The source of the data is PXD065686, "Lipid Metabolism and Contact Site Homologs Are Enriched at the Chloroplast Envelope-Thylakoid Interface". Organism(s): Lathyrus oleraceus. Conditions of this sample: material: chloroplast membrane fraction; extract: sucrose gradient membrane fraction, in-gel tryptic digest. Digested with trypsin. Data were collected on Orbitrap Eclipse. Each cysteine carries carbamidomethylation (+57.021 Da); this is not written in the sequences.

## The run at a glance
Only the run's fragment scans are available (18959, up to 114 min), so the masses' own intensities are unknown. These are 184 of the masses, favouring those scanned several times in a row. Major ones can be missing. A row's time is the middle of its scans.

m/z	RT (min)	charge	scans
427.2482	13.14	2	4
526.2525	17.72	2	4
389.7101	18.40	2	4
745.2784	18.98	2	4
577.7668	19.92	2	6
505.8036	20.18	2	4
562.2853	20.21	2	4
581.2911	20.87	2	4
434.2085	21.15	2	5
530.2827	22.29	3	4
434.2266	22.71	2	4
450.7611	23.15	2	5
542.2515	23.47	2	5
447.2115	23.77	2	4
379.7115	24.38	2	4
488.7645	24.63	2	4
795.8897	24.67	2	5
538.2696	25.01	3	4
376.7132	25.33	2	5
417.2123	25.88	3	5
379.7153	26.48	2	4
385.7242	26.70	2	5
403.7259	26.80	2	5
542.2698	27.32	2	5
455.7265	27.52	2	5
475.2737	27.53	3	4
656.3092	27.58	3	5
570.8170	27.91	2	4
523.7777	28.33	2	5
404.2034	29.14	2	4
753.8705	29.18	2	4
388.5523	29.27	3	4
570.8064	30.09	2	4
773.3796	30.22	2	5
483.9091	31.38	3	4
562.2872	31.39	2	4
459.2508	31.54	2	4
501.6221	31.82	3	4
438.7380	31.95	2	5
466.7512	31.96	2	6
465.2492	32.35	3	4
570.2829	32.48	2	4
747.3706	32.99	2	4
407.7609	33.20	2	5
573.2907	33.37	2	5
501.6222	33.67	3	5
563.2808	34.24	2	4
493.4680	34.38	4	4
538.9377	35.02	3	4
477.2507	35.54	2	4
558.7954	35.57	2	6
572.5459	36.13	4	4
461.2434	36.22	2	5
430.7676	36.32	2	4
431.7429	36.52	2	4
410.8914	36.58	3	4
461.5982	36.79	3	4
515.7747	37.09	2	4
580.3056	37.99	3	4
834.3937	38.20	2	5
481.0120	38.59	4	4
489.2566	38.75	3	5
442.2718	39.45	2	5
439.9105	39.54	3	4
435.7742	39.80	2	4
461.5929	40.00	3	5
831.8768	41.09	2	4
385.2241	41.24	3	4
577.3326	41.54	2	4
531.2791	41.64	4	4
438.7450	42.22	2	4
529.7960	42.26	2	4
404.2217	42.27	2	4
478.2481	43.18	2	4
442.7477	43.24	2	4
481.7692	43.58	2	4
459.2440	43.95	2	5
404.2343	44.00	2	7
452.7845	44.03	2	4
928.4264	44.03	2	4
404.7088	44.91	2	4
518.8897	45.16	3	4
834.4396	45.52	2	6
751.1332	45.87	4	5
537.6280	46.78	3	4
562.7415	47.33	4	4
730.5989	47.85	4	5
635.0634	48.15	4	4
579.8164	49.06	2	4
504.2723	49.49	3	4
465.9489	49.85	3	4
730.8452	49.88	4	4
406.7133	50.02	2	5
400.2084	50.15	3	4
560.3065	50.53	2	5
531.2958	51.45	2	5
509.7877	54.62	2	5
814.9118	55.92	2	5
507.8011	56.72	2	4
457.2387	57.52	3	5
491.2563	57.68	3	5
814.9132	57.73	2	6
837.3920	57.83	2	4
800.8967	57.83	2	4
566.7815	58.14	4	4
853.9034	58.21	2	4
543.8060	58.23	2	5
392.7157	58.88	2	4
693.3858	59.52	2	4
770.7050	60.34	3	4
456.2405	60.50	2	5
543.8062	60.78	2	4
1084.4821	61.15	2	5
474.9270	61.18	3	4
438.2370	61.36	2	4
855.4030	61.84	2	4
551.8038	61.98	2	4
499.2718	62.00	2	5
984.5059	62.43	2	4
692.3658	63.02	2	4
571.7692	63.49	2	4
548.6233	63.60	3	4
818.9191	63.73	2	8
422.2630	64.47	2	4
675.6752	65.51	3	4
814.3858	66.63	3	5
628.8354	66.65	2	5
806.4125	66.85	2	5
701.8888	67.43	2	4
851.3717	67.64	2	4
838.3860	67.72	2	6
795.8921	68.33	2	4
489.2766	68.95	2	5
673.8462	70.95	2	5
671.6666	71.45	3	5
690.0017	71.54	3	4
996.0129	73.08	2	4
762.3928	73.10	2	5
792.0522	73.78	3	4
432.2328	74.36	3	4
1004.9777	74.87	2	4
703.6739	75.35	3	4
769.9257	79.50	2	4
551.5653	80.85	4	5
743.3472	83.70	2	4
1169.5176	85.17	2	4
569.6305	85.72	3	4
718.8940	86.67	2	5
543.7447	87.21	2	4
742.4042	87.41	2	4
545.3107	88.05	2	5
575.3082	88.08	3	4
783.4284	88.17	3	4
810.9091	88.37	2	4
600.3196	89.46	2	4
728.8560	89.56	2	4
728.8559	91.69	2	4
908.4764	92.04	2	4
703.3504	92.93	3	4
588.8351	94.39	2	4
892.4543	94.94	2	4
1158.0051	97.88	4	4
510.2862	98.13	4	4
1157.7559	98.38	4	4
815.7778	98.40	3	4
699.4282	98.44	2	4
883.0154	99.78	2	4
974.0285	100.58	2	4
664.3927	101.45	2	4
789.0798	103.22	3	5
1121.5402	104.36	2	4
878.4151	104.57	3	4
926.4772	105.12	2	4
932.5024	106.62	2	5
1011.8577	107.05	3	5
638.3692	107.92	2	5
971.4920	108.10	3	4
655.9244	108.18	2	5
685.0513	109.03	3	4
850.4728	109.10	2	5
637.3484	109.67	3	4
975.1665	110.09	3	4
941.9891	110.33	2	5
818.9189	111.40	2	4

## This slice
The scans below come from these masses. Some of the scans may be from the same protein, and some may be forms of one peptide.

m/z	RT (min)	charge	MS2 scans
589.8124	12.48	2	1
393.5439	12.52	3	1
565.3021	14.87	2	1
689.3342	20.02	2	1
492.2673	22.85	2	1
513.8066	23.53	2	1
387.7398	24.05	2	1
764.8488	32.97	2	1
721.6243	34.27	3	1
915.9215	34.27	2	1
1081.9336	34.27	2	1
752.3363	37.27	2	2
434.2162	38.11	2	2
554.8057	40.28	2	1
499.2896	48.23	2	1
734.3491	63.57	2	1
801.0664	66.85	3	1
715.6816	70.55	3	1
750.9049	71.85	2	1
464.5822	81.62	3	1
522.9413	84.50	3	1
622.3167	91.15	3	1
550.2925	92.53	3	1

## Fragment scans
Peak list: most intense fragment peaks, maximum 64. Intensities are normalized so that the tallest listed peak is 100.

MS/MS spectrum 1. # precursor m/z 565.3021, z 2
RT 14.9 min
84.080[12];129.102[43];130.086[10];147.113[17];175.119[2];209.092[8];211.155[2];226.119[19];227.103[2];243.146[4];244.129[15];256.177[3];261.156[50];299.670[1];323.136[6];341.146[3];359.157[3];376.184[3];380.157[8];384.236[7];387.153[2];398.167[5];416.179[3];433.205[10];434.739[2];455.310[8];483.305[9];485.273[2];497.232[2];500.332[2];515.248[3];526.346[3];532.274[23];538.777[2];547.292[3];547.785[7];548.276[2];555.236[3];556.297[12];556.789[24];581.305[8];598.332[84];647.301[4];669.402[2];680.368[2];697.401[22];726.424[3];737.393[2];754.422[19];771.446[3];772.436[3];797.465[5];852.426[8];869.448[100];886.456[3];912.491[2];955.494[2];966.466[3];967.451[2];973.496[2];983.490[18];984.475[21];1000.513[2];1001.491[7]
Hits:
#1 RVQVDVGDNK, 0.99
Source protein: Iron-sulfur cluster biosynthesis family protein (KIW84_035019, A0A9D4Y1R8)
Explained peaks:
* 84.080 = imm K-NH3
* 129.102 = y1-H2O
* 130.086 = y1-NH3
* 147.113 = y1
* 243.146 = y2-H2O
* 244.129 = y2-NH3
* 256.177 = b2
* 261.156 = y2
* 299.670 = b5(2+)
* 359.157 = y3-NH3
* 376.184 = y3
* 384.236 = b3
* 387.153 = int DVGD
* 416.179 = y4-NH3
* 433.205 = y4
* 455.310 = a4
* 483.305 = b4
* 515.248 = y5-NH3
* 532.274 = y5
* 556.297 = prec-H2O(2+)
* 556.789 = prec-NH3(2+)
* 581.305 = b5-NH3
* 598.332 = b5
* 647.301 = y6
* 669.402 = a6
* 680.368 = b6-NH3
* 697.401 = b6
* 726.424 = a7
* 737.393 = b7-NH3
* 754.422 = b7
* 852.426 = b8-NH3
* 869.448 = b8
* 955.494 = y9-H2O
* 966.466 = b9-NH3
* 973.496 = y9
* 983.490 = b9

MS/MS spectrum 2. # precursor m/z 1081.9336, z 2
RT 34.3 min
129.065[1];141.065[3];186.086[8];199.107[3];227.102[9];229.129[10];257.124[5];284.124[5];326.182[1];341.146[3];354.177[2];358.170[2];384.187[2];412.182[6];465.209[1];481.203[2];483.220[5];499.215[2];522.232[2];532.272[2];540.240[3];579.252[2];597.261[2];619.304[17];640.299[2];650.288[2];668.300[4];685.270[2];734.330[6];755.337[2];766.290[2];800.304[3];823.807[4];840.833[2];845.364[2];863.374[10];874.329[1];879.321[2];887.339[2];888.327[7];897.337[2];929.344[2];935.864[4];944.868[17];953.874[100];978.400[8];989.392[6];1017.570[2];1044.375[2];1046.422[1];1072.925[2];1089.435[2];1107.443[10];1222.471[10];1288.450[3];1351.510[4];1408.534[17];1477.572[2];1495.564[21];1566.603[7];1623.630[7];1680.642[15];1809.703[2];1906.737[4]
Hits:
#1 AGGAPEGGASGEDEDEDSRDEL, 0.99
Source protein: Luminal-binding protein 4 (KIW84_070671, A0A9D4ZUR5)
Explained peaks:
* 129.065 = b2
* 186.086 = b3
* 199.107 = int PE-CO
* 227.102 = int PE
* 229.129 = a4
* 257.124 = b4
* 284.124 = int PEG
* 326.182 = a5
* 341.146 = int PEGG
* 354.177 = b5
* 412.182 = int PEGGA
* 465.209 = b6-H2O
* 483.220 = b6
* 499.215 = int PEGGAS
* 522.232 = b7-H2O
* 532.272 = y4
* 540.240 = b7
* 579.252 = b8-H2O
* 597.261 = b8
* 619.304 = y5
* 650.288 = b9-H2O
* 668.300 = b9
* 734.330 = y6
* 755.337 = b10
* 840.833 = y16(2+)
* 845.364 = y7-H2O
* 863.374 = y7
* 944.868 = y18-H2O(2+)
* 953.874 = y18(2+)
* 978.400 = y8
* 989.392 = y19(2+)
* 1046.422 = y21(2+)
* 1072.925 = prec-H2O(2+)
* 1089.435 = y9-H2O
* 1107.443 = y9
* 1222.471 = y10
* 1351.510 = y11
* 1408.534 = y12
* 1495.564 = y13
* 1566.603 = y14
* 1623.630 = y15
* 1680.642 = y16
* 1809.703 = y17
* 1906.737 = y18

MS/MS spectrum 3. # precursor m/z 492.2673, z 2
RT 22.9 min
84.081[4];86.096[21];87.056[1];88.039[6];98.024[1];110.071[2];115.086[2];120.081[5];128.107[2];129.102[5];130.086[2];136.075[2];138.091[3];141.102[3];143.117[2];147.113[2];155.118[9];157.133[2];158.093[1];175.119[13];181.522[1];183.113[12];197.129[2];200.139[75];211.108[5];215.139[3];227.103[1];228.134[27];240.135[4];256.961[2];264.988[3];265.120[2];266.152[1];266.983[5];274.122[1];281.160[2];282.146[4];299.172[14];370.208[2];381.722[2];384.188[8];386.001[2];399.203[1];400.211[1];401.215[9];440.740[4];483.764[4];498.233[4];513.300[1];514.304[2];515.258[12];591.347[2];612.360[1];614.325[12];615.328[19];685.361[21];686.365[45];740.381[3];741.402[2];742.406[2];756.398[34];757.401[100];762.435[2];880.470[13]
Hits:
#1 NLAAVNPER, 0.99
Source protein: Luminal-binding protein 4 (KIW84_070671, A0A9D4ZUR5)
Explained peaks:
* 86.096 = imm L/I
* 87.056 = a1
* 158.093 = y1-NH3
* 175.119 = y1
* 200.139 = a2
* 211.108 = b2-NH3
* 227.103 = int PE
* 228.134 = b2
* 281.160 = b3-H2O
* 282.146 = b3-NH3
* 299.172 = b3
* 370.208 = b4
* 384.188 = y3-NH3
* 401.215 = y3
* 498.233 = y4-NH3
* 515.258 = y4
* 614.325 = y5
* 685.361 = y6
* 756.398 = y7

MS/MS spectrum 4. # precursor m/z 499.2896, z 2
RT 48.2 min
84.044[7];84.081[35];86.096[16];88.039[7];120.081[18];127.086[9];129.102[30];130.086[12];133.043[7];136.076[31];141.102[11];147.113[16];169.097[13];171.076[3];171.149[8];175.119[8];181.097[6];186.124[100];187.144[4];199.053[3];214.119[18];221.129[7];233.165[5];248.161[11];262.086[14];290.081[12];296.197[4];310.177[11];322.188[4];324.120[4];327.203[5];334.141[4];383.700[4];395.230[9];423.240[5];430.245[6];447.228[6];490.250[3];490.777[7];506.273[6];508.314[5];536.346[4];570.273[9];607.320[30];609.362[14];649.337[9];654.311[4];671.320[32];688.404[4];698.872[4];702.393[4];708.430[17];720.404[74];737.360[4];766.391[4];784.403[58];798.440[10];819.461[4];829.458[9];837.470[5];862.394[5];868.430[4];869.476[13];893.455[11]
Hits:
#1 KAFDLLYK, 0.99
Source protein: Calnexin homolog (KIW84_051818, A0A9D4WNC7)
Explained peaks:
* 84.081 = imm K-NH3
* 86.096 = imm L/I
* 88.039 = imm D
* 120.081 = imm F
* 129.102 = y1-H2O
* 130.086 = y1-NH3
* 136.076 = imm Y
* 147.113 = y1
* 310.177 = y2
* 490.777 = prec-NH3(2+)
* 536.346 = y4
* 688.404 = b6
* 798.440 = y6
* 869.476 = y7
Looks chimeric with: CEVTLFTK, 2+, precursor 499.25. Ions: y2 248.161, b2 290.081, y3 395.230, y4 508.314, y5 609.362, y6 708.430, y7 837.470

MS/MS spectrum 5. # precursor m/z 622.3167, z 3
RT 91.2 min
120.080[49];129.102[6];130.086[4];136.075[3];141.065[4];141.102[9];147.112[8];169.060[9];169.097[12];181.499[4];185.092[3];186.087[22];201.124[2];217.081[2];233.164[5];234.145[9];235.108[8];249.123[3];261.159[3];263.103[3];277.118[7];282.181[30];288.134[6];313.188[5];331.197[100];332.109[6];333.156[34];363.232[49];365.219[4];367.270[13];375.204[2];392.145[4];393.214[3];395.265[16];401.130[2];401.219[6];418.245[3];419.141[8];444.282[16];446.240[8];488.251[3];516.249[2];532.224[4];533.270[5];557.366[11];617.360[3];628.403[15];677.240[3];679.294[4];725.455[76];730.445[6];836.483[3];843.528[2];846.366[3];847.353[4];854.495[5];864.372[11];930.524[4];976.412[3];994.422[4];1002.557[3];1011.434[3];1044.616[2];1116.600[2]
Hits:
#1 ANFLSSEDFEPALIPSK, 0.99
Source protein: Calnexin homolog (KIW84_051818, A0A9D4WNC7)
Explained peaks:
* 120.080 = imm F
* 129.102 = y1-H2O
* 130.086 = y1-NH3
* 141.102 = int PA-CO
* 147.112 = y1
* 169.060 = b2-NH3
* 169.097 = int PA
* 185.092 = int PS
* 186.087 = b2
* 201.124 = int LS
* 217.081 = int SE
* 233.164 = int FL-CO
* 234.145 = y2
* 235.108 = int DF-CO
* 249.123 = int FE-CO
* 261.159 = int FL
* 263.103 = int DF
* 277.118 = int FE
* 282.181 = int PAL
* 313.188 = y3-H2O
* 331.197 = y3
* 332.109 = int SED
* 333.156 = b3
* 363.232 = y7(2+)
* 375.204 = int NFL
* 392.145 = int EDF
* 395.265 = int PALI
* 418.245 = a4
* 419.141 = int SSED
* 444.282 = y4
* 446.240 = b4
* 516.249 = b5-NH3
* 533.270 = b5
* 557.366 = y5
* 628.403 = y6
* 725.455 = y7
* 836.483 = y8-H2O
* 846.366 = b8-H2O
* 847.353 = b8-NH3
* 854.495 = y8
* 864.372 = b8
* 994.422 = b9-NH3
* 1011.434 = b9
* 1116.600 = y10

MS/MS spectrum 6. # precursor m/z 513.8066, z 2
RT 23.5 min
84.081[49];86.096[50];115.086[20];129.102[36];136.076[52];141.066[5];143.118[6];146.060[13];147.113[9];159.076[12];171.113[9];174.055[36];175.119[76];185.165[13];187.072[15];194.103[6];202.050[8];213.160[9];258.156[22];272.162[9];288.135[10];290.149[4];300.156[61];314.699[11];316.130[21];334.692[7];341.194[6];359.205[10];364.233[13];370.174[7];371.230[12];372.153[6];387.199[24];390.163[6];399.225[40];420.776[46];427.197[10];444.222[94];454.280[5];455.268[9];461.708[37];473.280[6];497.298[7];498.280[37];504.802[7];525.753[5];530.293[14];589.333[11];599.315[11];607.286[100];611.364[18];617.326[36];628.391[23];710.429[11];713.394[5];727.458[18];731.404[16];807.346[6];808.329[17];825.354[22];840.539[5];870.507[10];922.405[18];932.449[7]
Hits:
#1 GEIVIPSRR, 0.99
Source protein: 50S ribosomal protein L31 (KIW84_060175, A0A9D4W1K7)
Explained peaks:
* 86.096 = imm L/I
* 159.076 = a2
* 175.119 = y1
* 187.072 = b2
* 258.156 = y4(2+)
* 272.162 = a3
* 300.156 = b3
* 314.699 = y5(2+)
* 341.194 = int PSR
* 364.233 = y6(2+)
* 371.230 = a4
* 399.225 = b4
* 420.776 = y7(2+)
* 454.280 = int IPSR
* 497.298 = y4-H2O
* 498.280 = y4-NH3
* 504.802 = prec-H2O(2+)
* 611.364 = y5-NH3
* 628.391 = y5
* 710.429 = y6-NH3
* 727.458 = y6
* 840.539 = y7

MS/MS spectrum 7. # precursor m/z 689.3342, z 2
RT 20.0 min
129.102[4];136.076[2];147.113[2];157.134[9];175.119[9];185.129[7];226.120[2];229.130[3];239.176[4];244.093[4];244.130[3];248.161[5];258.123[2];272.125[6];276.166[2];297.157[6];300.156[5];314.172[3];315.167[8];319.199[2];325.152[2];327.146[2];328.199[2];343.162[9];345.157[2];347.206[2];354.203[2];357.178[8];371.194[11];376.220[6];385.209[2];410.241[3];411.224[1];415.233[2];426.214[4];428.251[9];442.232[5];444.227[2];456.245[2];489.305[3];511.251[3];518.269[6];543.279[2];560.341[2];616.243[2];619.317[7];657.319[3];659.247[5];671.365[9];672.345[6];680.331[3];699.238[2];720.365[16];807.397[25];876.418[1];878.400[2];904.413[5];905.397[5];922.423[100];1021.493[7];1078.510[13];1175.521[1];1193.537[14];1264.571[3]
Hits: none found

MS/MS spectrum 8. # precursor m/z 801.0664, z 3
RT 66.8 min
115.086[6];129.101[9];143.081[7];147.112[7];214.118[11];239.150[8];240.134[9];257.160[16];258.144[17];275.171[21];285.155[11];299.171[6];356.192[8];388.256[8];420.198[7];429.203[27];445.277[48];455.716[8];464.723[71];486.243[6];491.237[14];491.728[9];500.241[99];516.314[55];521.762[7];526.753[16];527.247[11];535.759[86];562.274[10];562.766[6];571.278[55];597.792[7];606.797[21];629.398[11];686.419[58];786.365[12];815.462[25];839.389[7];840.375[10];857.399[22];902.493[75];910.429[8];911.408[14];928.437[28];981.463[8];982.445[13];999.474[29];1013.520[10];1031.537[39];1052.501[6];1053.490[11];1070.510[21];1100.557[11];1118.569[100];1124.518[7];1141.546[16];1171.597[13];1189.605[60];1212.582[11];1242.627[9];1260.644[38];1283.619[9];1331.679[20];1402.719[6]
Hits:
#1 QKAEEEAAAAAAAASESEGIAGIQK, 0.99
Source protein: Calnexin homolog (KIW84_051818, A0A9D4WNC7)
Explained peaks:
* 115.086 = int AA-CO
* 129.101 = y1-H2O
* 143.081 = int AA
* 147.112 = y1
* 214.118 = int AAA
* 239.150 = b2-H2O
* 240.134 = b2-NH3
* 257.160 = b2
* 258.144 = y2-NH3
* 275.171 = y2
* 285.155 = int AAAA
* 299.171 = int GIQ
* 388.256 = y3
* 420.198 = b8-H2O(2+)
* 429.203 = b8(2+)
* 445.277 = y4
* 455.716 = b9-H2O(2+)
* 464.723 = b9(2+)
* 491.237 = b10-H2O(2+)
* 491.728 = b10-NH3(2+)
* 500.241 = b10(2+)
* 516.314 = y5
* 526.753 = b11-H2O(2+)
* 527.247 = b11-NH3(2+)
* 535.759 = b11(2+)
* 562.274 = b12-H2O(2+)
* 562.766 = b12-NH3(2+)
* 571.278 = b12(2+)
* 597.792 = b13-H2O(2+)
* 606.797 = b13(2+)
* 629.398 = y6
* 686.419 = y7
* 786.365 = b7
* 815.462 = y8
* 839.389 = b8-H2O
* 840.375 = b8-NH3
* 857.399 = b8
* 902.493 = y9
* 910.429 = b9-H2O
* 911.408 = b9-NH3
* 928.437 = b9
* 981.463 = b10-H2O
* 982.445 = b10-NH3
* 999.474 = b10
* 1013.520 = y10-H2O
* 1031.537 = y10
* 1052.501 = b11-H2O
* 1053.490 = b11-NH3
* 1070.510 = b11
* 1100.557 = y11-H2O
* 1118.569 = y11
* 1124.518 = b12-NH3
* 1141.546 = b12
* 1171.597 = y12-H2O
* 1189.605 = y12
* 1212.582 = b13
* 1242.627 = y13-H2O
* 1260.644 = y13
* 1283.619 = b14
* 1331.679 = y14
* 1402.719 = y15

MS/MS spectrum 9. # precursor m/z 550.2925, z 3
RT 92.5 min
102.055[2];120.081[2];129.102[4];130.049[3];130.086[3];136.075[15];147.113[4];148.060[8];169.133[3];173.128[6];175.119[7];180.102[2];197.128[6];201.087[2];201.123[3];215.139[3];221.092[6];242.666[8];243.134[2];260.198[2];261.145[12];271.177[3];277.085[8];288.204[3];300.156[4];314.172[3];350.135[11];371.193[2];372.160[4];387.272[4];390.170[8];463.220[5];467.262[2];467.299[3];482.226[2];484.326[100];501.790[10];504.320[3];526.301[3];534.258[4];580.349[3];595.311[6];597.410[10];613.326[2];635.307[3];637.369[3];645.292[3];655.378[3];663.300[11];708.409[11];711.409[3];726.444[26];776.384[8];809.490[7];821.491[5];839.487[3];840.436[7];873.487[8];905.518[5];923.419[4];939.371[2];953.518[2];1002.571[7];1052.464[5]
Hits:
#1 YGELAEIM[Oxidation]EIPVLR, 0.99
Source protein: 50S ribosomal protein L31 (KIW84_060175, A0A9D4W1K7)
Explained peaks:
* 102.055 = imm E
* 136.075 = imm Y
* 169.133 = int PV-CO
* 175.119 = y1
* 197.128 = int PV
* 201.087 = int AE
* 215.139 = int EL-CO
* 221.092 = b2
* 242.666 = y4(2+)
* 243.134 = int EL
* 271.177 = y2-NH3
* 277.085 = int M[Oxidation]E
* 288.204 = y2
* 300.156 = int GEL
* 314.172 = int ELA
* 350.135 = b3
* 371.193 = int GELA
* 372.160 = int EIM[Oxidation]-H2O
* 387.272 = y3
* 390.170 = int EIM[Oxidation]
* 463.220 = b4
* 467.299 = y4-NH3
* 484.326 = y4
* 534.258 = b5
* 597.410 = y5
* 635.307 = a6
* 645.292 = b6-H2O
* 663.300 = b6
* 776.384 = b7
* 809.490 = y7-CH4SO
* 873.487 = y7
* 923.419 = b8
* 1052.464 = b9

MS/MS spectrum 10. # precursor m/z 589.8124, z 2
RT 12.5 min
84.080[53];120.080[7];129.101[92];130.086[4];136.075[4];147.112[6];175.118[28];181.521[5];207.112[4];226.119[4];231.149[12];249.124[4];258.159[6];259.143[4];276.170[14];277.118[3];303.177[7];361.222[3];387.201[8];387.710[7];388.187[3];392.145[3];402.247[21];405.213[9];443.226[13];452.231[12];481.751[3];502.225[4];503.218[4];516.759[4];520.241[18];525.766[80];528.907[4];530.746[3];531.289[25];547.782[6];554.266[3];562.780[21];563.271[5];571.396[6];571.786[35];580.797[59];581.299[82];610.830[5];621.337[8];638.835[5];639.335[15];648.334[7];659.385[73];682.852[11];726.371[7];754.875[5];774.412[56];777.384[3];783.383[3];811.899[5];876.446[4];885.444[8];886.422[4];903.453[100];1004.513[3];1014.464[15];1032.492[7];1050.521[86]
Hits:
#1 KFEDKEVQR, 0.99
Source protein: Luminal-binding protein 4 (KIW84_070671, A0A9D4ZUR5)
Explained peaks:
* 84.080 = imm K-NH3
* 120.080 = imm F
* 175.118 = y1
* 249.124 = int FE-CO
* 258.159 = b2-H2O
* 259.143 = b2-NH3
* 276.170 = b2
* 277.118 = int FE
* 303.177 = y2
* 387.201 = b3-H2O
* 387.710 = y6(2+)
* 388.187 = b3-NH3
* 392.145 = int FED
* 402.247 = y3
* 405.213 = b3
* 443.226 = y7-H2O(2+)
* 452.231 = y7(2+)
* 502.225 = b4-H2O
* 503.218 = b4-NH3
* 516.759 = y8-H2O(2+)
* 520.241 = b4
* 525.766 = y8(2+)
* 531.289 = y4
* 581.299 = prec-NH3(2+)
* 648.334 = b5
* 659.385 = y5
* 774.412 = y6
* 777.384 = b6
* 876.446 = b7
* 885.444 = y7-H2O
* 886.422 = y7-NH3
* 903.453 = y7
* 1004.513 = b8
* 1050.521 = y8

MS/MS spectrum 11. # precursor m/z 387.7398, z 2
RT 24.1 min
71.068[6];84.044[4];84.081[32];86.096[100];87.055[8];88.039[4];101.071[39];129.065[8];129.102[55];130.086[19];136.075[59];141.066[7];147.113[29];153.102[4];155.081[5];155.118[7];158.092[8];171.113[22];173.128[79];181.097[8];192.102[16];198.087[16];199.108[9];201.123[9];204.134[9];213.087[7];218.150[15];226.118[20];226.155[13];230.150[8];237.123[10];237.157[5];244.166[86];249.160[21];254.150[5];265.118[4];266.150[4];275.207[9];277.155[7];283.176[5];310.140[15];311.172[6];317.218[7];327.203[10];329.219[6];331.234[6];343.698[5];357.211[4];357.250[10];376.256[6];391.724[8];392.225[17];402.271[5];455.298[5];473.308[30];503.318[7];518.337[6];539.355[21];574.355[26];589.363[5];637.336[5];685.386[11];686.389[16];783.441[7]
Hits:
#1 SLATAIAK, 0.99
Source protein: Malate dehydrogenase (KIW84_044187, A0A9D5AQ33)
Explained peaks:
* 84.081 = imm K-NH3
* 86.096 = imm L/I
* 129.102 = y1-H2O
* 130.086 = y1-NH3
* 147.113 = y1
* 173.128 = a2
* 201.123 = b2
* 218.150 = y2
* 244.166 = a3
* 254.150 = b3-H2O
* 331.234 = y3
* 357.211 = int LATA
* 402.271 = y4
* 503.318 = y5
* 574.355 = y6

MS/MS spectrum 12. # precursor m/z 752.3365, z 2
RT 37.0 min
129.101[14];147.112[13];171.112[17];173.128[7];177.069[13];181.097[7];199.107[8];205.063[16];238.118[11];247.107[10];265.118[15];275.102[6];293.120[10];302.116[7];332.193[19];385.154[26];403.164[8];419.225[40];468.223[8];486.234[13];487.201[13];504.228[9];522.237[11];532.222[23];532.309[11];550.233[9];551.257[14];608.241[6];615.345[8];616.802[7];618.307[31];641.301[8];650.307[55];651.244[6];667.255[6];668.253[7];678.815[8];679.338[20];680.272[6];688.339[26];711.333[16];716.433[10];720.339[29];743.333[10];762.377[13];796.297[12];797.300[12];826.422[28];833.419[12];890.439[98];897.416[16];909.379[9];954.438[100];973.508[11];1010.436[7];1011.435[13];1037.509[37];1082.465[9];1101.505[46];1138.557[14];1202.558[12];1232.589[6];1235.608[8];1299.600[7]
Hits:
#1 M[Oxidation]GPTFGAM[Dioxidation]MISGQK, 0.55
#2 M[Oxidation]GPTFGAMM[Dioxidation]ISGQK, 0.35
The site of the modification is ambiguous.
Source protein: Thiamine thiazole synthase, chloroplastic (THI1, A0A9D4WFD5)
Explained peaks, taking the likeliest candidate:
* 129.101 = y1-H2O
* 147.112 = y1
* 171.112 = int PT-CO
* 177.069 = a2
* 181.097 = int PT-H2O
* 199.107 = int PT
* 205.063 = b2
* 238.118 = b3-CH4SO
* 302.116 = b3
* 332.193 = y3
* 385.154 = b4-H2O
* 403.164 = b4
* 419.225 = y4
* 486.234 = b5-CH4SO
* 522.237 = a5
* 532.222 = b5-H2O
* 532.309 = y5
* 550.233 = b5
* 551.257 = y10(2+)
* 641.301 = y12-H2O(2+)
* 650.307 = y12(2+)
* 678.815 = y13(2+)
* 720.339 = prec-CH4SO(2+)
* 743.333 = prec-H2O(2+)
* 897.416 = y8
* 954.438 = y9
* 1101.505 = y10
* 1202.558 = y11
* 1299.600 = y12

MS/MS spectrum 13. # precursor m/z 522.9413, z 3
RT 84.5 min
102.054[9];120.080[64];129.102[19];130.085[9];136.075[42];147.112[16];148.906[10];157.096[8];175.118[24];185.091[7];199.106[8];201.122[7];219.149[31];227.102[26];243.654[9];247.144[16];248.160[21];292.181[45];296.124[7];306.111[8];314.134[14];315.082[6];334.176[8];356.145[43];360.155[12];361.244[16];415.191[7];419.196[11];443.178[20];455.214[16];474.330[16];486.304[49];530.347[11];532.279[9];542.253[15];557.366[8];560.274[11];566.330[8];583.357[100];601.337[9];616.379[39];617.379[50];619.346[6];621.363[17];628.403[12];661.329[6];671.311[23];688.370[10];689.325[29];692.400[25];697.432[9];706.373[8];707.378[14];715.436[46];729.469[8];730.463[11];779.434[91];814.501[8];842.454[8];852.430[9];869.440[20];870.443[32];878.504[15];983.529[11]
Hits:
#1 VFSPEEVSAM[Oxidation]ILTK, 0.99
Source protein: Luminal-binding protein 4 (KIW84_070671, A0A9D4ZUR5)
Explained peaks:
* 102.054 = imm E
* 120.080 = imm F
* 129.102 = y1-H2O
* 130.085 = y1-NH3
* 147.112 = y1
* 219.149 = a2
* 247.144 = b2
* 248.160 = y2
* 296.124 = int SPE-H2O
* 306.111 = int SAM[Oxidation]
* 314.134 = int SPE
* 334.176 = b3
* 356.145 = int PEE
* 361.244 = y3
* 419.196 = int SAM[Oxidation]I
* 443.178 = int SPEE
* 455.214 = int PEEV
* 474.330 = y4
* 532.279 = a5
* 557.366 = y5-CH4SO
* 560.274 = b5
* 621.363 = y5
* 628.403 = y6-CH4SO
* 671.311 = b6-H2O
* 692.400 = y6
* 715.436 = y7-CH4SO
* 779.434 = y7
* 814.501 = y8-CH4SO
* 878.504 = y8

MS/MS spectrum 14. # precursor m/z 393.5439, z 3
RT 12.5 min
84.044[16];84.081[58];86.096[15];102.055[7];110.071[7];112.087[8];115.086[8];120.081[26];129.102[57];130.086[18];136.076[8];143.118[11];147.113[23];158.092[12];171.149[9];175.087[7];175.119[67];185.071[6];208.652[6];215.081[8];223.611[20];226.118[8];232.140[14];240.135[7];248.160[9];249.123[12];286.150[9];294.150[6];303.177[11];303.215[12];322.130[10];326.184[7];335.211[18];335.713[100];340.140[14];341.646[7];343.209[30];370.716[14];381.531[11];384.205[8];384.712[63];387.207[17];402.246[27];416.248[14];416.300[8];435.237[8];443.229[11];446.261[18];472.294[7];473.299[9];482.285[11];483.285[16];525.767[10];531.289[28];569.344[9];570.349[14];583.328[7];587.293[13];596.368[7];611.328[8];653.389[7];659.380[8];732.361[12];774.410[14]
Same neutral mass as scan 10, in a different charge state and at about the same time. The peaks in common include scan 10's y1, y2, y3, y4, y5, y6 and y8(2+).
Hits:
#1 KFEDKEVQR, 0.99
Source protein: Luminal-binding protein 4 (KIW84_070671, A0A9D4ZUR5)
Explained peaks:
* 84.044 = imm E-H2O
* 84.081 = imm K-NH3
* 102.055 = imm E
* 112.087 = imm R-NH3
* 120.081 = imm F
* 158.092 = y1-NH3
* 175.119 = y1
* 286.150 = y2-NH3
* 303.177 = y2
* 387.207 = b3-H2O
* 402.246 = y3
* 443.229 = y7-H2O(2+)
* 525.767 = y8(2+)
* 531.289 = y4
* 659.380 = y5
* 774.410 = y6

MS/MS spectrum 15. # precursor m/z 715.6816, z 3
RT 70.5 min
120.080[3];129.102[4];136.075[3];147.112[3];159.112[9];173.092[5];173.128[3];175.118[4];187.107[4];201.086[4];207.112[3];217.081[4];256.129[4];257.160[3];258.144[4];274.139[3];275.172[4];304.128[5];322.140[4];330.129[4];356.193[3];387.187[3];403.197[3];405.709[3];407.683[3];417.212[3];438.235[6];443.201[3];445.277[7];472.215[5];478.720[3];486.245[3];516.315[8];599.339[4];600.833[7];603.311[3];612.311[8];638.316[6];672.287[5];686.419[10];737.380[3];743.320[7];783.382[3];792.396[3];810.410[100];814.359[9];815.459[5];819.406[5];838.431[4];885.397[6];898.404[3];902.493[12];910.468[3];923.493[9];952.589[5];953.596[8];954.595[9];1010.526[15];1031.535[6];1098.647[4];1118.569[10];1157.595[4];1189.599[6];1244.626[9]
Relative to scan 8, the neutral mass is about 256.15 Da lighter. Recurring here: that scan's y4, y5, y7, y8, y9, y10, y11 and y12. Moved by the same mass: that scan's b9 to 672.287 (b7 here), b10 to 743.320 (b8 here), b11 to 814.359 (b9 here), b12 to 885.397 (b10 here).
Hits:
#1 AEEEAAAAAAAASESEGIAGIQK, 0.99
Source protein: Calnexin homolog (KIW84_051818, A0A9D4WNC7)
Explained peaks:
* 129.102 = y1-H2O
* 147.112 = y1
* 173.092 = a2
* 201.086 = b2
* 257.160 = y2-H2O
* 258.144 = y2-NH3
* 275.172 = y2
* 330.129 = b3
* 445.277 = y4
* 516.315 = y5
* 672.287 = b7
* 686.419 = y7
* 737.380 = y16(2+)
* 743.320 = b8
* 814.359 = b9
* 815.459 = y8
* 885.397 = b10
* 902.493 = y9
* 1031.535 = y10
* 1118.569 = y11
* 1189.599 = y12
Looks chimeric with: IGSEIVIDSCCATVAEYQK, 3+, precursor 715.01. Ions: b4 387.187, y3 438.235, b6 599.339, y5 638.316, y7 838.431

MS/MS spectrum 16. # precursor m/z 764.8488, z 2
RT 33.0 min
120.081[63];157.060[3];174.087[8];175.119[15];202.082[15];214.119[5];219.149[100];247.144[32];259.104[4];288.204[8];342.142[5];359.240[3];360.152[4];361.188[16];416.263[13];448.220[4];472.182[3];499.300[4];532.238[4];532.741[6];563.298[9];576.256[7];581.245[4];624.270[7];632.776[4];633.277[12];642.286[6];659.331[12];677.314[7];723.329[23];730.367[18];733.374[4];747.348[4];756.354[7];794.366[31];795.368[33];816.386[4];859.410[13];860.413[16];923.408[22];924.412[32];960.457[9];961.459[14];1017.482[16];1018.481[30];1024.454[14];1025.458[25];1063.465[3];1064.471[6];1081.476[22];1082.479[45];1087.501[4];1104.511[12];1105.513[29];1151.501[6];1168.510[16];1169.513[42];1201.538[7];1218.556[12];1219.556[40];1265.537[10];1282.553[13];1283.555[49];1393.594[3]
Hits:
#1 FVNSGTEACM[Oxidation]GALR, 0.99
Source protein: glutamate-1-semialdehyde 2,1-aminomutase (KIW84_050033, A0A9D4WIQ7)
Explained peaks:
* 120.081 = imm F
* 174.087 = int NS-CO
* 175.119 = y1
* 202.082 = int NS
* 214.119 = int VN
* 219.149 = a2
* 247.144 = b2
* 259.104 = int NSG
* 288.204 = y2
* 359.240 = y3
* 360.152 = int NSGT
* 361.188 = b3
* 416.263 = y4
* 448.220 = b4
* 499.300 = y5-CH4SO
* 532.238 = y10-H2O(2+)
* 563.298 = y5
* 632.776 = y12-H2O(2+)
* 659.331 = y6-CH4SO
* 723.329 = y6
* 730.367 = y7-CH4SO
* 794.366 = y7
* 859.410 = y8-CH4SO
* 923.408 = y8
* 960.457 = y9-CH4SO
* 1017.482 = y10-CH4SO
* 1024.454 = y9
* 1063.465 = y10-H2O
* 1081.476 = y10
* 1104.511 = y11-CH4SO
* 1168.510 = y11
* 1218.556 = y12-CH4SO
* 1265.537 = y12-NH3
* 1282.553 = y12

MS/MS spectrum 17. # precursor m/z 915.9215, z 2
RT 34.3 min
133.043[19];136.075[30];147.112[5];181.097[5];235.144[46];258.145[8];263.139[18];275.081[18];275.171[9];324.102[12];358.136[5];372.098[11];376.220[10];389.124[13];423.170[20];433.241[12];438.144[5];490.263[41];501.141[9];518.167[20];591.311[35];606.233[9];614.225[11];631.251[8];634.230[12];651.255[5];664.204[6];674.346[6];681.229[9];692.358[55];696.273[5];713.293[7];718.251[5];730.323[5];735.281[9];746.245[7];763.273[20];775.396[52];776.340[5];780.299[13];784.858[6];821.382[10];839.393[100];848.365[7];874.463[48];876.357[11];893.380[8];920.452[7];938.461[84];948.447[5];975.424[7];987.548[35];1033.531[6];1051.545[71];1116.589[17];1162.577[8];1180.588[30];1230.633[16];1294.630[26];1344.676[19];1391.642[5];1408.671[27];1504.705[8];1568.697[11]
Hits:
#1 VYCNNELVM[Oxidation]TTGGTQK, 0.99
Source protein: 50S ribosomal protein L31 (KIW84_060175, A0A9D4W1K7)
Explained peaks:
* 133.043 = imm C(cam)
* 136.075 = imm Y
* 147.112 = y1
* 235.144 = a2
* 258.145 = y2-NH3
* 263.139 = b2
* 275.081 = int CN
* 275.171 = y2
* 324.102 = int YC
* 358.136 = int NNE
* 376.220 = y3
* 389.124 = int CNN
* 423.170 = b3
* 433.241 = y4
* 438.144 = int YCN
* 490.263 = y5
* 518.167 = int CNNE
* 591.311 = y6
* 634.230 = b5-NH3
* 651.255 = b5
* 674.346 = y7-H2O
* 692.358 = y7
* 763.273 = b6-NH3
* 775.396 = y8-CH4SO
* 776.340 = y14-NH3(2+)
* 780.299 = b6
* 784.858 = y14(2+)
* 821.382 = y8-H2O
* 839.393 = y8
* 874.463 = y9-CH4SO
* 876.357 = b7-NH3
* 893.380 = b7
* 920.452 = y9-H2O
* 938.461 = y9
* 975.424 = b8-NH3
* 987.548 = y10-CH4SO
* 1033.531 = y10-H2O
* 1051.545 = y10
* 1116.589 = y11-CH4SO
* 1162.577 = y11-H2O
* 1180.588 = y11
* 1230.633 = y12-CH4SO
* 1294.630 = y12
* 1344.676 = y13-CH4SO
* 1391.642 = y13-NH3
* 1408.671 = y13
* 1504.705 = y14-CH4SO
* 1568.697 = y14

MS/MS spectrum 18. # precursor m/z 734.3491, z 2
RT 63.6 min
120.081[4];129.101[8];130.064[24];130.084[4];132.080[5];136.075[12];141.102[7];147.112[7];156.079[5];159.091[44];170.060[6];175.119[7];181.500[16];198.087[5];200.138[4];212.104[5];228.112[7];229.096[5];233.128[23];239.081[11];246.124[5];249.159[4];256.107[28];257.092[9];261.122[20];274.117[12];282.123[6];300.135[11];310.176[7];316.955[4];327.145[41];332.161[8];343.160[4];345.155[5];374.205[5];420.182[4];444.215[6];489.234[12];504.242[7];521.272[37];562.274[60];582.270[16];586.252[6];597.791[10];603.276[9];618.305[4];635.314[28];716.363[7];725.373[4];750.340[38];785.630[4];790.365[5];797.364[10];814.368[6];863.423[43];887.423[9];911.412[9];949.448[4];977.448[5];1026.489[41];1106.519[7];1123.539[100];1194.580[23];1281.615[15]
Hits:
#1 WSAPYIDNPNYK, 0.99
Source protein: Calnexin homolog (KIW84_051818, A0A9D4WNC7)
Explained peaks:
* 129.101 = y1-H2O
* 130.084 = y1-NH3
* 136.075 = imm Y
* 147.112 = y1
* 159.091 = imm W
* 212.104 = int NP
* 233.128 = int PY-CO
* 246.124 = a2
* 256.107 = b2-H2O
* 261.122 = int PY
* 274.117 = b2
* 310.176 = y2
* 327.145 = b3-H2O
* 332.161 = int APY
* 343.160 = int IDN
* 345.155 = b3
* 374.205 = int PYI
* 489.234 = int PYID
* 504.242 = y4-NH3
* 521.272 = y4
* 562.274 = y9(2+)
* 597.791 = y10(2+)
* 603.276 = int PYIDN
* 635.314 = y5
* 750.340 = y6
* 863.423 = y7
* 1026.489 = y8
* 1106.519 = y9-NH3
* 1123.539 = y9
* 1194.580 = y10
* 1281.615 = y11

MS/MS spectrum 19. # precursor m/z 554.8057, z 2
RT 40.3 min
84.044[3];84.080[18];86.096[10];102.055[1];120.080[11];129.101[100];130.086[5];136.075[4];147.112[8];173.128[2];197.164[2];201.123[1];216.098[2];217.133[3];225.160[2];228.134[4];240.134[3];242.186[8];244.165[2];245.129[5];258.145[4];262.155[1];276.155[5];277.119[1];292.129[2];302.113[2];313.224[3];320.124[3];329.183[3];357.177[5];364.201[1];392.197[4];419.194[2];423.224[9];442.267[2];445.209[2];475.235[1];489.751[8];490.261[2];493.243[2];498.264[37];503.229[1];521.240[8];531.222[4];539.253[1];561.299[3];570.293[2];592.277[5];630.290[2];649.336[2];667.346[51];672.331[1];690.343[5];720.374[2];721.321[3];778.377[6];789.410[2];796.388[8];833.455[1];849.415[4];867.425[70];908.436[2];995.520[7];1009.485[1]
Hits:
#1 IKAEPFFEK, 0.99
Source protein: Iron-sulfur cluster biosynthesis family protein (KIW84_035019, A0A9D4Y1R8)
Explained peaks:
* 84.044 = imm E-H2O
* 84.080 = imm K-NH3
* 86.096 = imm L/I
* 102.055 = imm E
* 120.080 = imm F
* 129.101 = y1-H2O
* 130.086 = y1-NH3
* 147.112 = y1
* 217.133 = int PF-CO
* 225.160 = b2-NH3
* 242.186 = b2
* 245.129 = int PF
* 258.145 = y2-H2O
* 276.155 = y2
* 277.119 = int FE
* 313.224 = b3
* 329.183 = int KAE
* 392.197 = int PFF
* 423.224 = y3
* 442.267 = b4
* 445.209 = int AEPF
* 489.751 = y8-NH3(2+)
* 498.264 = y8(2+)
* 521.240 = int EPFF
* 570.293 = y4
* 649.336 = y5-H2O
* 667.346 = y5
* 778.377 = y6-H2O
* 796.388 = y6
* 833.455 = b7
* 849.415 = y7-H2O
* 867.425 = y7
* 995.520 = y8

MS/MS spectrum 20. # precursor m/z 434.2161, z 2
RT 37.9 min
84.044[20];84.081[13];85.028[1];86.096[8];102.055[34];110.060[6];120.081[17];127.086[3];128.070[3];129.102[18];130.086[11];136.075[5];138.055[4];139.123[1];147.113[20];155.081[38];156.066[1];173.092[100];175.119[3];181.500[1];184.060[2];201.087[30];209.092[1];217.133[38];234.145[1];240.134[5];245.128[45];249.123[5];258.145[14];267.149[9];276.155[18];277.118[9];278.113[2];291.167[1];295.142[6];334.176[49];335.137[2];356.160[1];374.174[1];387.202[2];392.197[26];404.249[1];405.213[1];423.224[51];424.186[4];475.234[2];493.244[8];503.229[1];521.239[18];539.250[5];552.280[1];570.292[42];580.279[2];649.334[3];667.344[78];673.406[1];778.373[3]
Against scan 19, the neutral mass is about 241.18 Da lighter. Shared peaks include that scan's y1, y2, y3, y4 and y5. Moved by the same mass: that scan's b4 to 201.087 (b2 here).
Hits:
#1 AEPFFEK, 0.99
Source protein: Iron-sulfur cluster biosynthesis family protein (KIW84_035019, A0A9D4Y1R8)
Explained peaks:
* 84.044 = imm E-H2O
* 84.081 = imm K-NH3
* 102.055 = imm E
* 120.081 = imm F
* 129.102 = y1-H2O
* 130.086 = y1-NH3
* 147.113 = y1
* 173.092 = a2
* 201.087 = b2
* 217.133 = int PF-CO
* 245.128 = int PF
* 249.123 = int FE-CO
* 258.145 = y2-H2O
* 267.149 = int FF-CO
* 276.155 = y2
* 277.118 = int FE
* 295.142 = int FF
* 334.176 = y5(2+)
* 392.197 = int PFF
* 405.213 = y3-H2O
* 423.224 = y3
* 424.186 = int FFE
* 521.239 = int EPFF
* 552.280 = y4-H2O
* 570.292 = y4
* 649.334 = y5-H2O
* 667.344 = y5
* 778.373 = y6-H2O

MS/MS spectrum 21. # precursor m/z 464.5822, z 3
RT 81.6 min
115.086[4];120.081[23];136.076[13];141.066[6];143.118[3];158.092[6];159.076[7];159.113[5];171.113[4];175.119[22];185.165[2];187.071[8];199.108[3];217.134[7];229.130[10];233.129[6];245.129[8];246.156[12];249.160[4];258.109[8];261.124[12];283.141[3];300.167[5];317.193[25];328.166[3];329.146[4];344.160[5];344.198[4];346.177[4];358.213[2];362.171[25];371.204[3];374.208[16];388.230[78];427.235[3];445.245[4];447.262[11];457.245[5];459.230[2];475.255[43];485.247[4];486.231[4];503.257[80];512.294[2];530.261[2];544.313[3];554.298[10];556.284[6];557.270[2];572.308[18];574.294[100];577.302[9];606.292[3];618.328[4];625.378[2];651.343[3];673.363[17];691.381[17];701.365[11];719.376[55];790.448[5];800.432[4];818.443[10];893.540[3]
Hits:
#1 TPYLPFVADAAAR, 0.98
Source protein: Protein TIC 20 (KIW84_033405, A0A9D5B326)
Explained peaks:
* 120.081 = imm F
* 136.076 = imm Y
* 158.092 = y1-NH3
* 159.076 = int AD-CO
* 171.113 = a2
* 175.119 = y1
* 187.071 = int AD
* 199.108 = b2
* 217.134 = int PF-CO
* 229.130 = y2-NH3
* 233.129 = int PY-CO
* 245.129 = int PF
* 246.156 = y2
* 258.109 = int ADA
* 261.124 = int PY
* 300.167 = y3-NH3
* 317.193 = y3
* 329.146 = int ADAA
* 344.160 = b3-H2O
* 344.198 = int PFV
* 358.213 = int LPF
* 362.171 = b3
* 371.204 = y4-NH3
* 374.208 = int PYL
* 388.230 = y4
* 447.262 = a4
* 457.245 = b4-H2O
* 475.255 = b4
* 485.247 = y5-H2O
* 486.231 = y5-NH3
* 503.257 = y5
* 530.261 = int PFVAD
* 544.313 = a5
* 554.298 = b5-H2O
* 556.284 = y6-H2O
* 557.270 = y6-NH3
* 572.308 = b5
* 574.294 = y6
* 618.328 = int PYLPF
* 673.363 = y7
* 691.381 = a6
* 701.365 = b6-H2O
* 719.376 = b6
* 790.448 = a7
* 800.432 = b7-H2O
* 818.443 = b7

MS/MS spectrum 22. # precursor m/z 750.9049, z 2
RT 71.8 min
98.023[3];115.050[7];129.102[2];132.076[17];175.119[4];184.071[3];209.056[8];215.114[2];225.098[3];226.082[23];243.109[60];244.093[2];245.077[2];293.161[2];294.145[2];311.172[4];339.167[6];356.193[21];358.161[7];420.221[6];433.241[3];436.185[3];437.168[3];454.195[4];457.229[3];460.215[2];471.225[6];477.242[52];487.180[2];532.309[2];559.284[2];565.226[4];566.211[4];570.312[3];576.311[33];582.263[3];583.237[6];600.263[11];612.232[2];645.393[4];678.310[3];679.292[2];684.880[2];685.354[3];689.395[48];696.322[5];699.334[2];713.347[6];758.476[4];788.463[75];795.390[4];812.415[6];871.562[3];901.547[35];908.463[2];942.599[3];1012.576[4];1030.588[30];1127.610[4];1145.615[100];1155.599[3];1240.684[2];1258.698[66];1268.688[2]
Hits:
#1 NQIDEIVLVGGSTR, 0.99
Source protein: Luminal-binding protein 4 (KIW84_070671, A0A9D4ZUR5)
Explained peaks:
* 115.050 = int GG
* 175.119 = y1
* 215.114 = a2
* 225.098 = b2-H2O
* 226.082 = b2-NH3
* 243.109 = b2
* 245.077 = int DE
* 339.167 = b3-NH3
* 356.193 = b3
* 358.161 = int IDE
* 420.221 = y4
* 454.195 = b4-NH3
* 457.229 = int DEIV
* 460.215 = y5-NH3
* 471.225 = b4
* 477.242 = y5
* 559.284 = y6-NH3
* 576.311 = y6
* 583.237 = b5-NH3
* 600.263 = b5
* 684.880 = y13-H2O(2+)
* 685.354 = a6
* 689.395 = y7
* 696.322 = b6-NH3
* 713.347 = b6
* 788.463 = y8
* 795.390 = b7-NH3
* 812.415 = b7
* 901.547 = y9
* 1012.576 = y10-H2O
* 1030.588 = y10
* 1127.610 = y11-H2O
* 1145.615 = y11
* 1240.684 = y12-H2O
* 1258.698 = y12

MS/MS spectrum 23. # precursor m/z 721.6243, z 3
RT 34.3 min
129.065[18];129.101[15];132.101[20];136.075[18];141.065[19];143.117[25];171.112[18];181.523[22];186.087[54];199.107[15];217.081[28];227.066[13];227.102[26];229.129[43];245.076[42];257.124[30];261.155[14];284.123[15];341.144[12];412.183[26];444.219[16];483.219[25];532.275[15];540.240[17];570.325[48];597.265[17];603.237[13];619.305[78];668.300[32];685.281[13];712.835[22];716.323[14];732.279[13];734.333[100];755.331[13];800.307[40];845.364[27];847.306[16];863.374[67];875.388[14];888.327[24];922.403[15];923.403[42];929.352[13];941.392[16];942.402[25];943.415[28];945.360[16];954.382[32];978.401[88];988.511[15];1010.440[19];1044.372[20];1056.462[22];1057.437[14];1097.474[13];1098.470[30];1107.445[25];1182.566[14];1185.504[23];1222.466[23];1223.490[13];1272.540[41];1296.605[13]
The same neutral mass as scan 2, at another charge and at about the same time. Shared peaks include that scan's b10, y4, y5, y6, y7, y8, y9 and y10.
Hits:
#1 AGGAPEGGASGEDEDEDSRDEL, 0.99
Source protein: Luminal-binding protein 4 (KIW84_070671, A0A9D4ZUR5)
Explained peaks:
* 129.065 = b2
* 132.101 = y1
* 186.087 = b3
* 199.107 = int PE-CO
* 217.081 = int ED-CO
* 227.066 = int ED-H2O
* 227.102 = int PE
* 229.129 = a4
* 245.076 = int ED
* 257.124 = b4
* 284.123 = int PEG
* 341.144 = int PEGG
* 412.183 = int PEGGA
* 483.219 = b6
* 532.275 = y4
* 540.240 = b7
* 597.265 = b8
* 619.305 = y5
* 668.300 = b9
* 716.323 = y6-H2O
* 734.333 = y6
* 755.331 = b10
* 845.364 = y7-H2O
* 863.374 = y7
* 941.392 = b12
* 945.360 = y18-NH3(2+)
* 978.401 = y8
* 1107.445 = y9
* 1222.466 = y10

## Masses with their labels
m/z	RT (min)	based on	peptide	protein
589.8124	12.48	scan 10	KFEDKEVQR	Luminal-binding protein 4 (A0A9D4ZUR5)
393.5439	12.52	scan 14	KFEDKEVQR	Luminal-binding protein 4 (A0A9D4ZUR5)
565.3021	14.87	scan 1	RVQVDVGDNK	Iron-sulfur cluster biosynthesis family protein (A0A9D4Y1R8)
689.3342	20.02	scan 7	unknown	-
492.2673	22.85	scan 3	NLAAVNPER	Luminal-binding protein 4 (A0A9D4ZUR5)
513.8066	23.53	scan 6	GEIVIPSRR	50S ribosomal protein L31 (A0A9D4W1K7)
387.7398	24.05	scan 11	SLATAIAK	Malate dehydrogenase (A0A9D5AQ33)
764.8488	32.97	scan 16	FVNSGTEACM[Oxidation]GALR	glutamate-1-semialdehyde 2,1-aminomutase (A0A9D4WIQ7)
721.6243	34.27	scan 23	AGGAPEGGASGEDEDEDSRDEL	Luminal-binding protein 4 (A0A9D4ZUR5)
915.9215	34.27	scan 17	VYCNNELVM[Oxidation]TTGGTQK	50S ribosomal protein L31 (A0A9D4W1K7)
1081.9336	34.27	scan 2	AGGAPEGGASGEDEDEDSRDEL	Luminal-binding protein 4 (A0A9D4ZUR5)
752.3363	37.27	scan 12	M[Oxidation]GPTFGAM[Dioxidation]MISGQK (site uncertain)	THI1
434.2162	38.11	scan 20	AEPFFEK	Iron-sulfur cluster biosynthesis family protein (A0A9D4Y1R8)
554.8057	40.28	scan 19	IKAEPFFEK	Iron-sulfur cluster biosynthesis family protein (A0A9D4Y1R8)
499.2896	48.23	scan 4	KAFDLLYK	Calnexin homolog (A0A9D4WNC7)
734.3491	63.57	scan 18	WSAPYIDNPNYK	Calnexin homolog (A0A9D4WNC7)
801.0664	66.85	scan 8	QKAEEEAAAAAAAASESEGIAGIQK	Calnexin homolog (A0A9D4WNC7)
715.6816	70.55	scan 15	AEEEAAAAAAAASESEGIAGIQK	Calnexin homolog (A0A9D4WNC7)
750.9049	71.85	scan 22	NQIDEIVLVGGSTR	Luminal-binding protein 4 (A0A9D4ZUR5)
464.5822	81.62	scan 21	TPYLPFVADAAAR	Protein TIC 20 (A0A9D5B326)
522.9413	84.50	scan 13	VFSPEEVSAM[Oxidation]ILTK	Luminal-binding protein 4 (A0A9D4ZUR5)
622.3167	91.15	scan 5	ANFLSSEDFEPALIPSK	Calnexin homolog (A0A9D4WNC7)
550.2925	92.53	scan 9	YGELAEIM[Oxidation]EIPVLR	50S ribosomal protein L31 (A0A9D4W1K7)

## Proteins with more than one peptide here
- Scans 1, 19 and 20: 3 peptides of Iron-sulfur cluster biosynthesis family protein (KIW84_035019, A0A9D4Y1R8). These scans cover residues 147-155 and 231-240 of its 512 residues.
- Scans 2, 3, 10, 13, 14, 22 and 23: 5 peptides of Luminal-binding protein 4 (KIW84_070671, A0A9D4ZUR5). These scans cover residues 102-110, 122-130, 159-172, 374-387 and 660-681 of its 681 residues.
- Scans 4, 5, 8, 15 and 18: 5 peptides of Calnexin homolog (KIW84_051818, A0A9D4WNC7). These scans cover residues 215-231, 340-351 and 422-454 of its 552 residues.
- Scans 6, 9 and 17: 3 peptides of 50S ribosomal protein L31 (KIW84_060175, A0A9D4W1K7). These scans cover residues 53-68 and 103-125 of its 134 residues.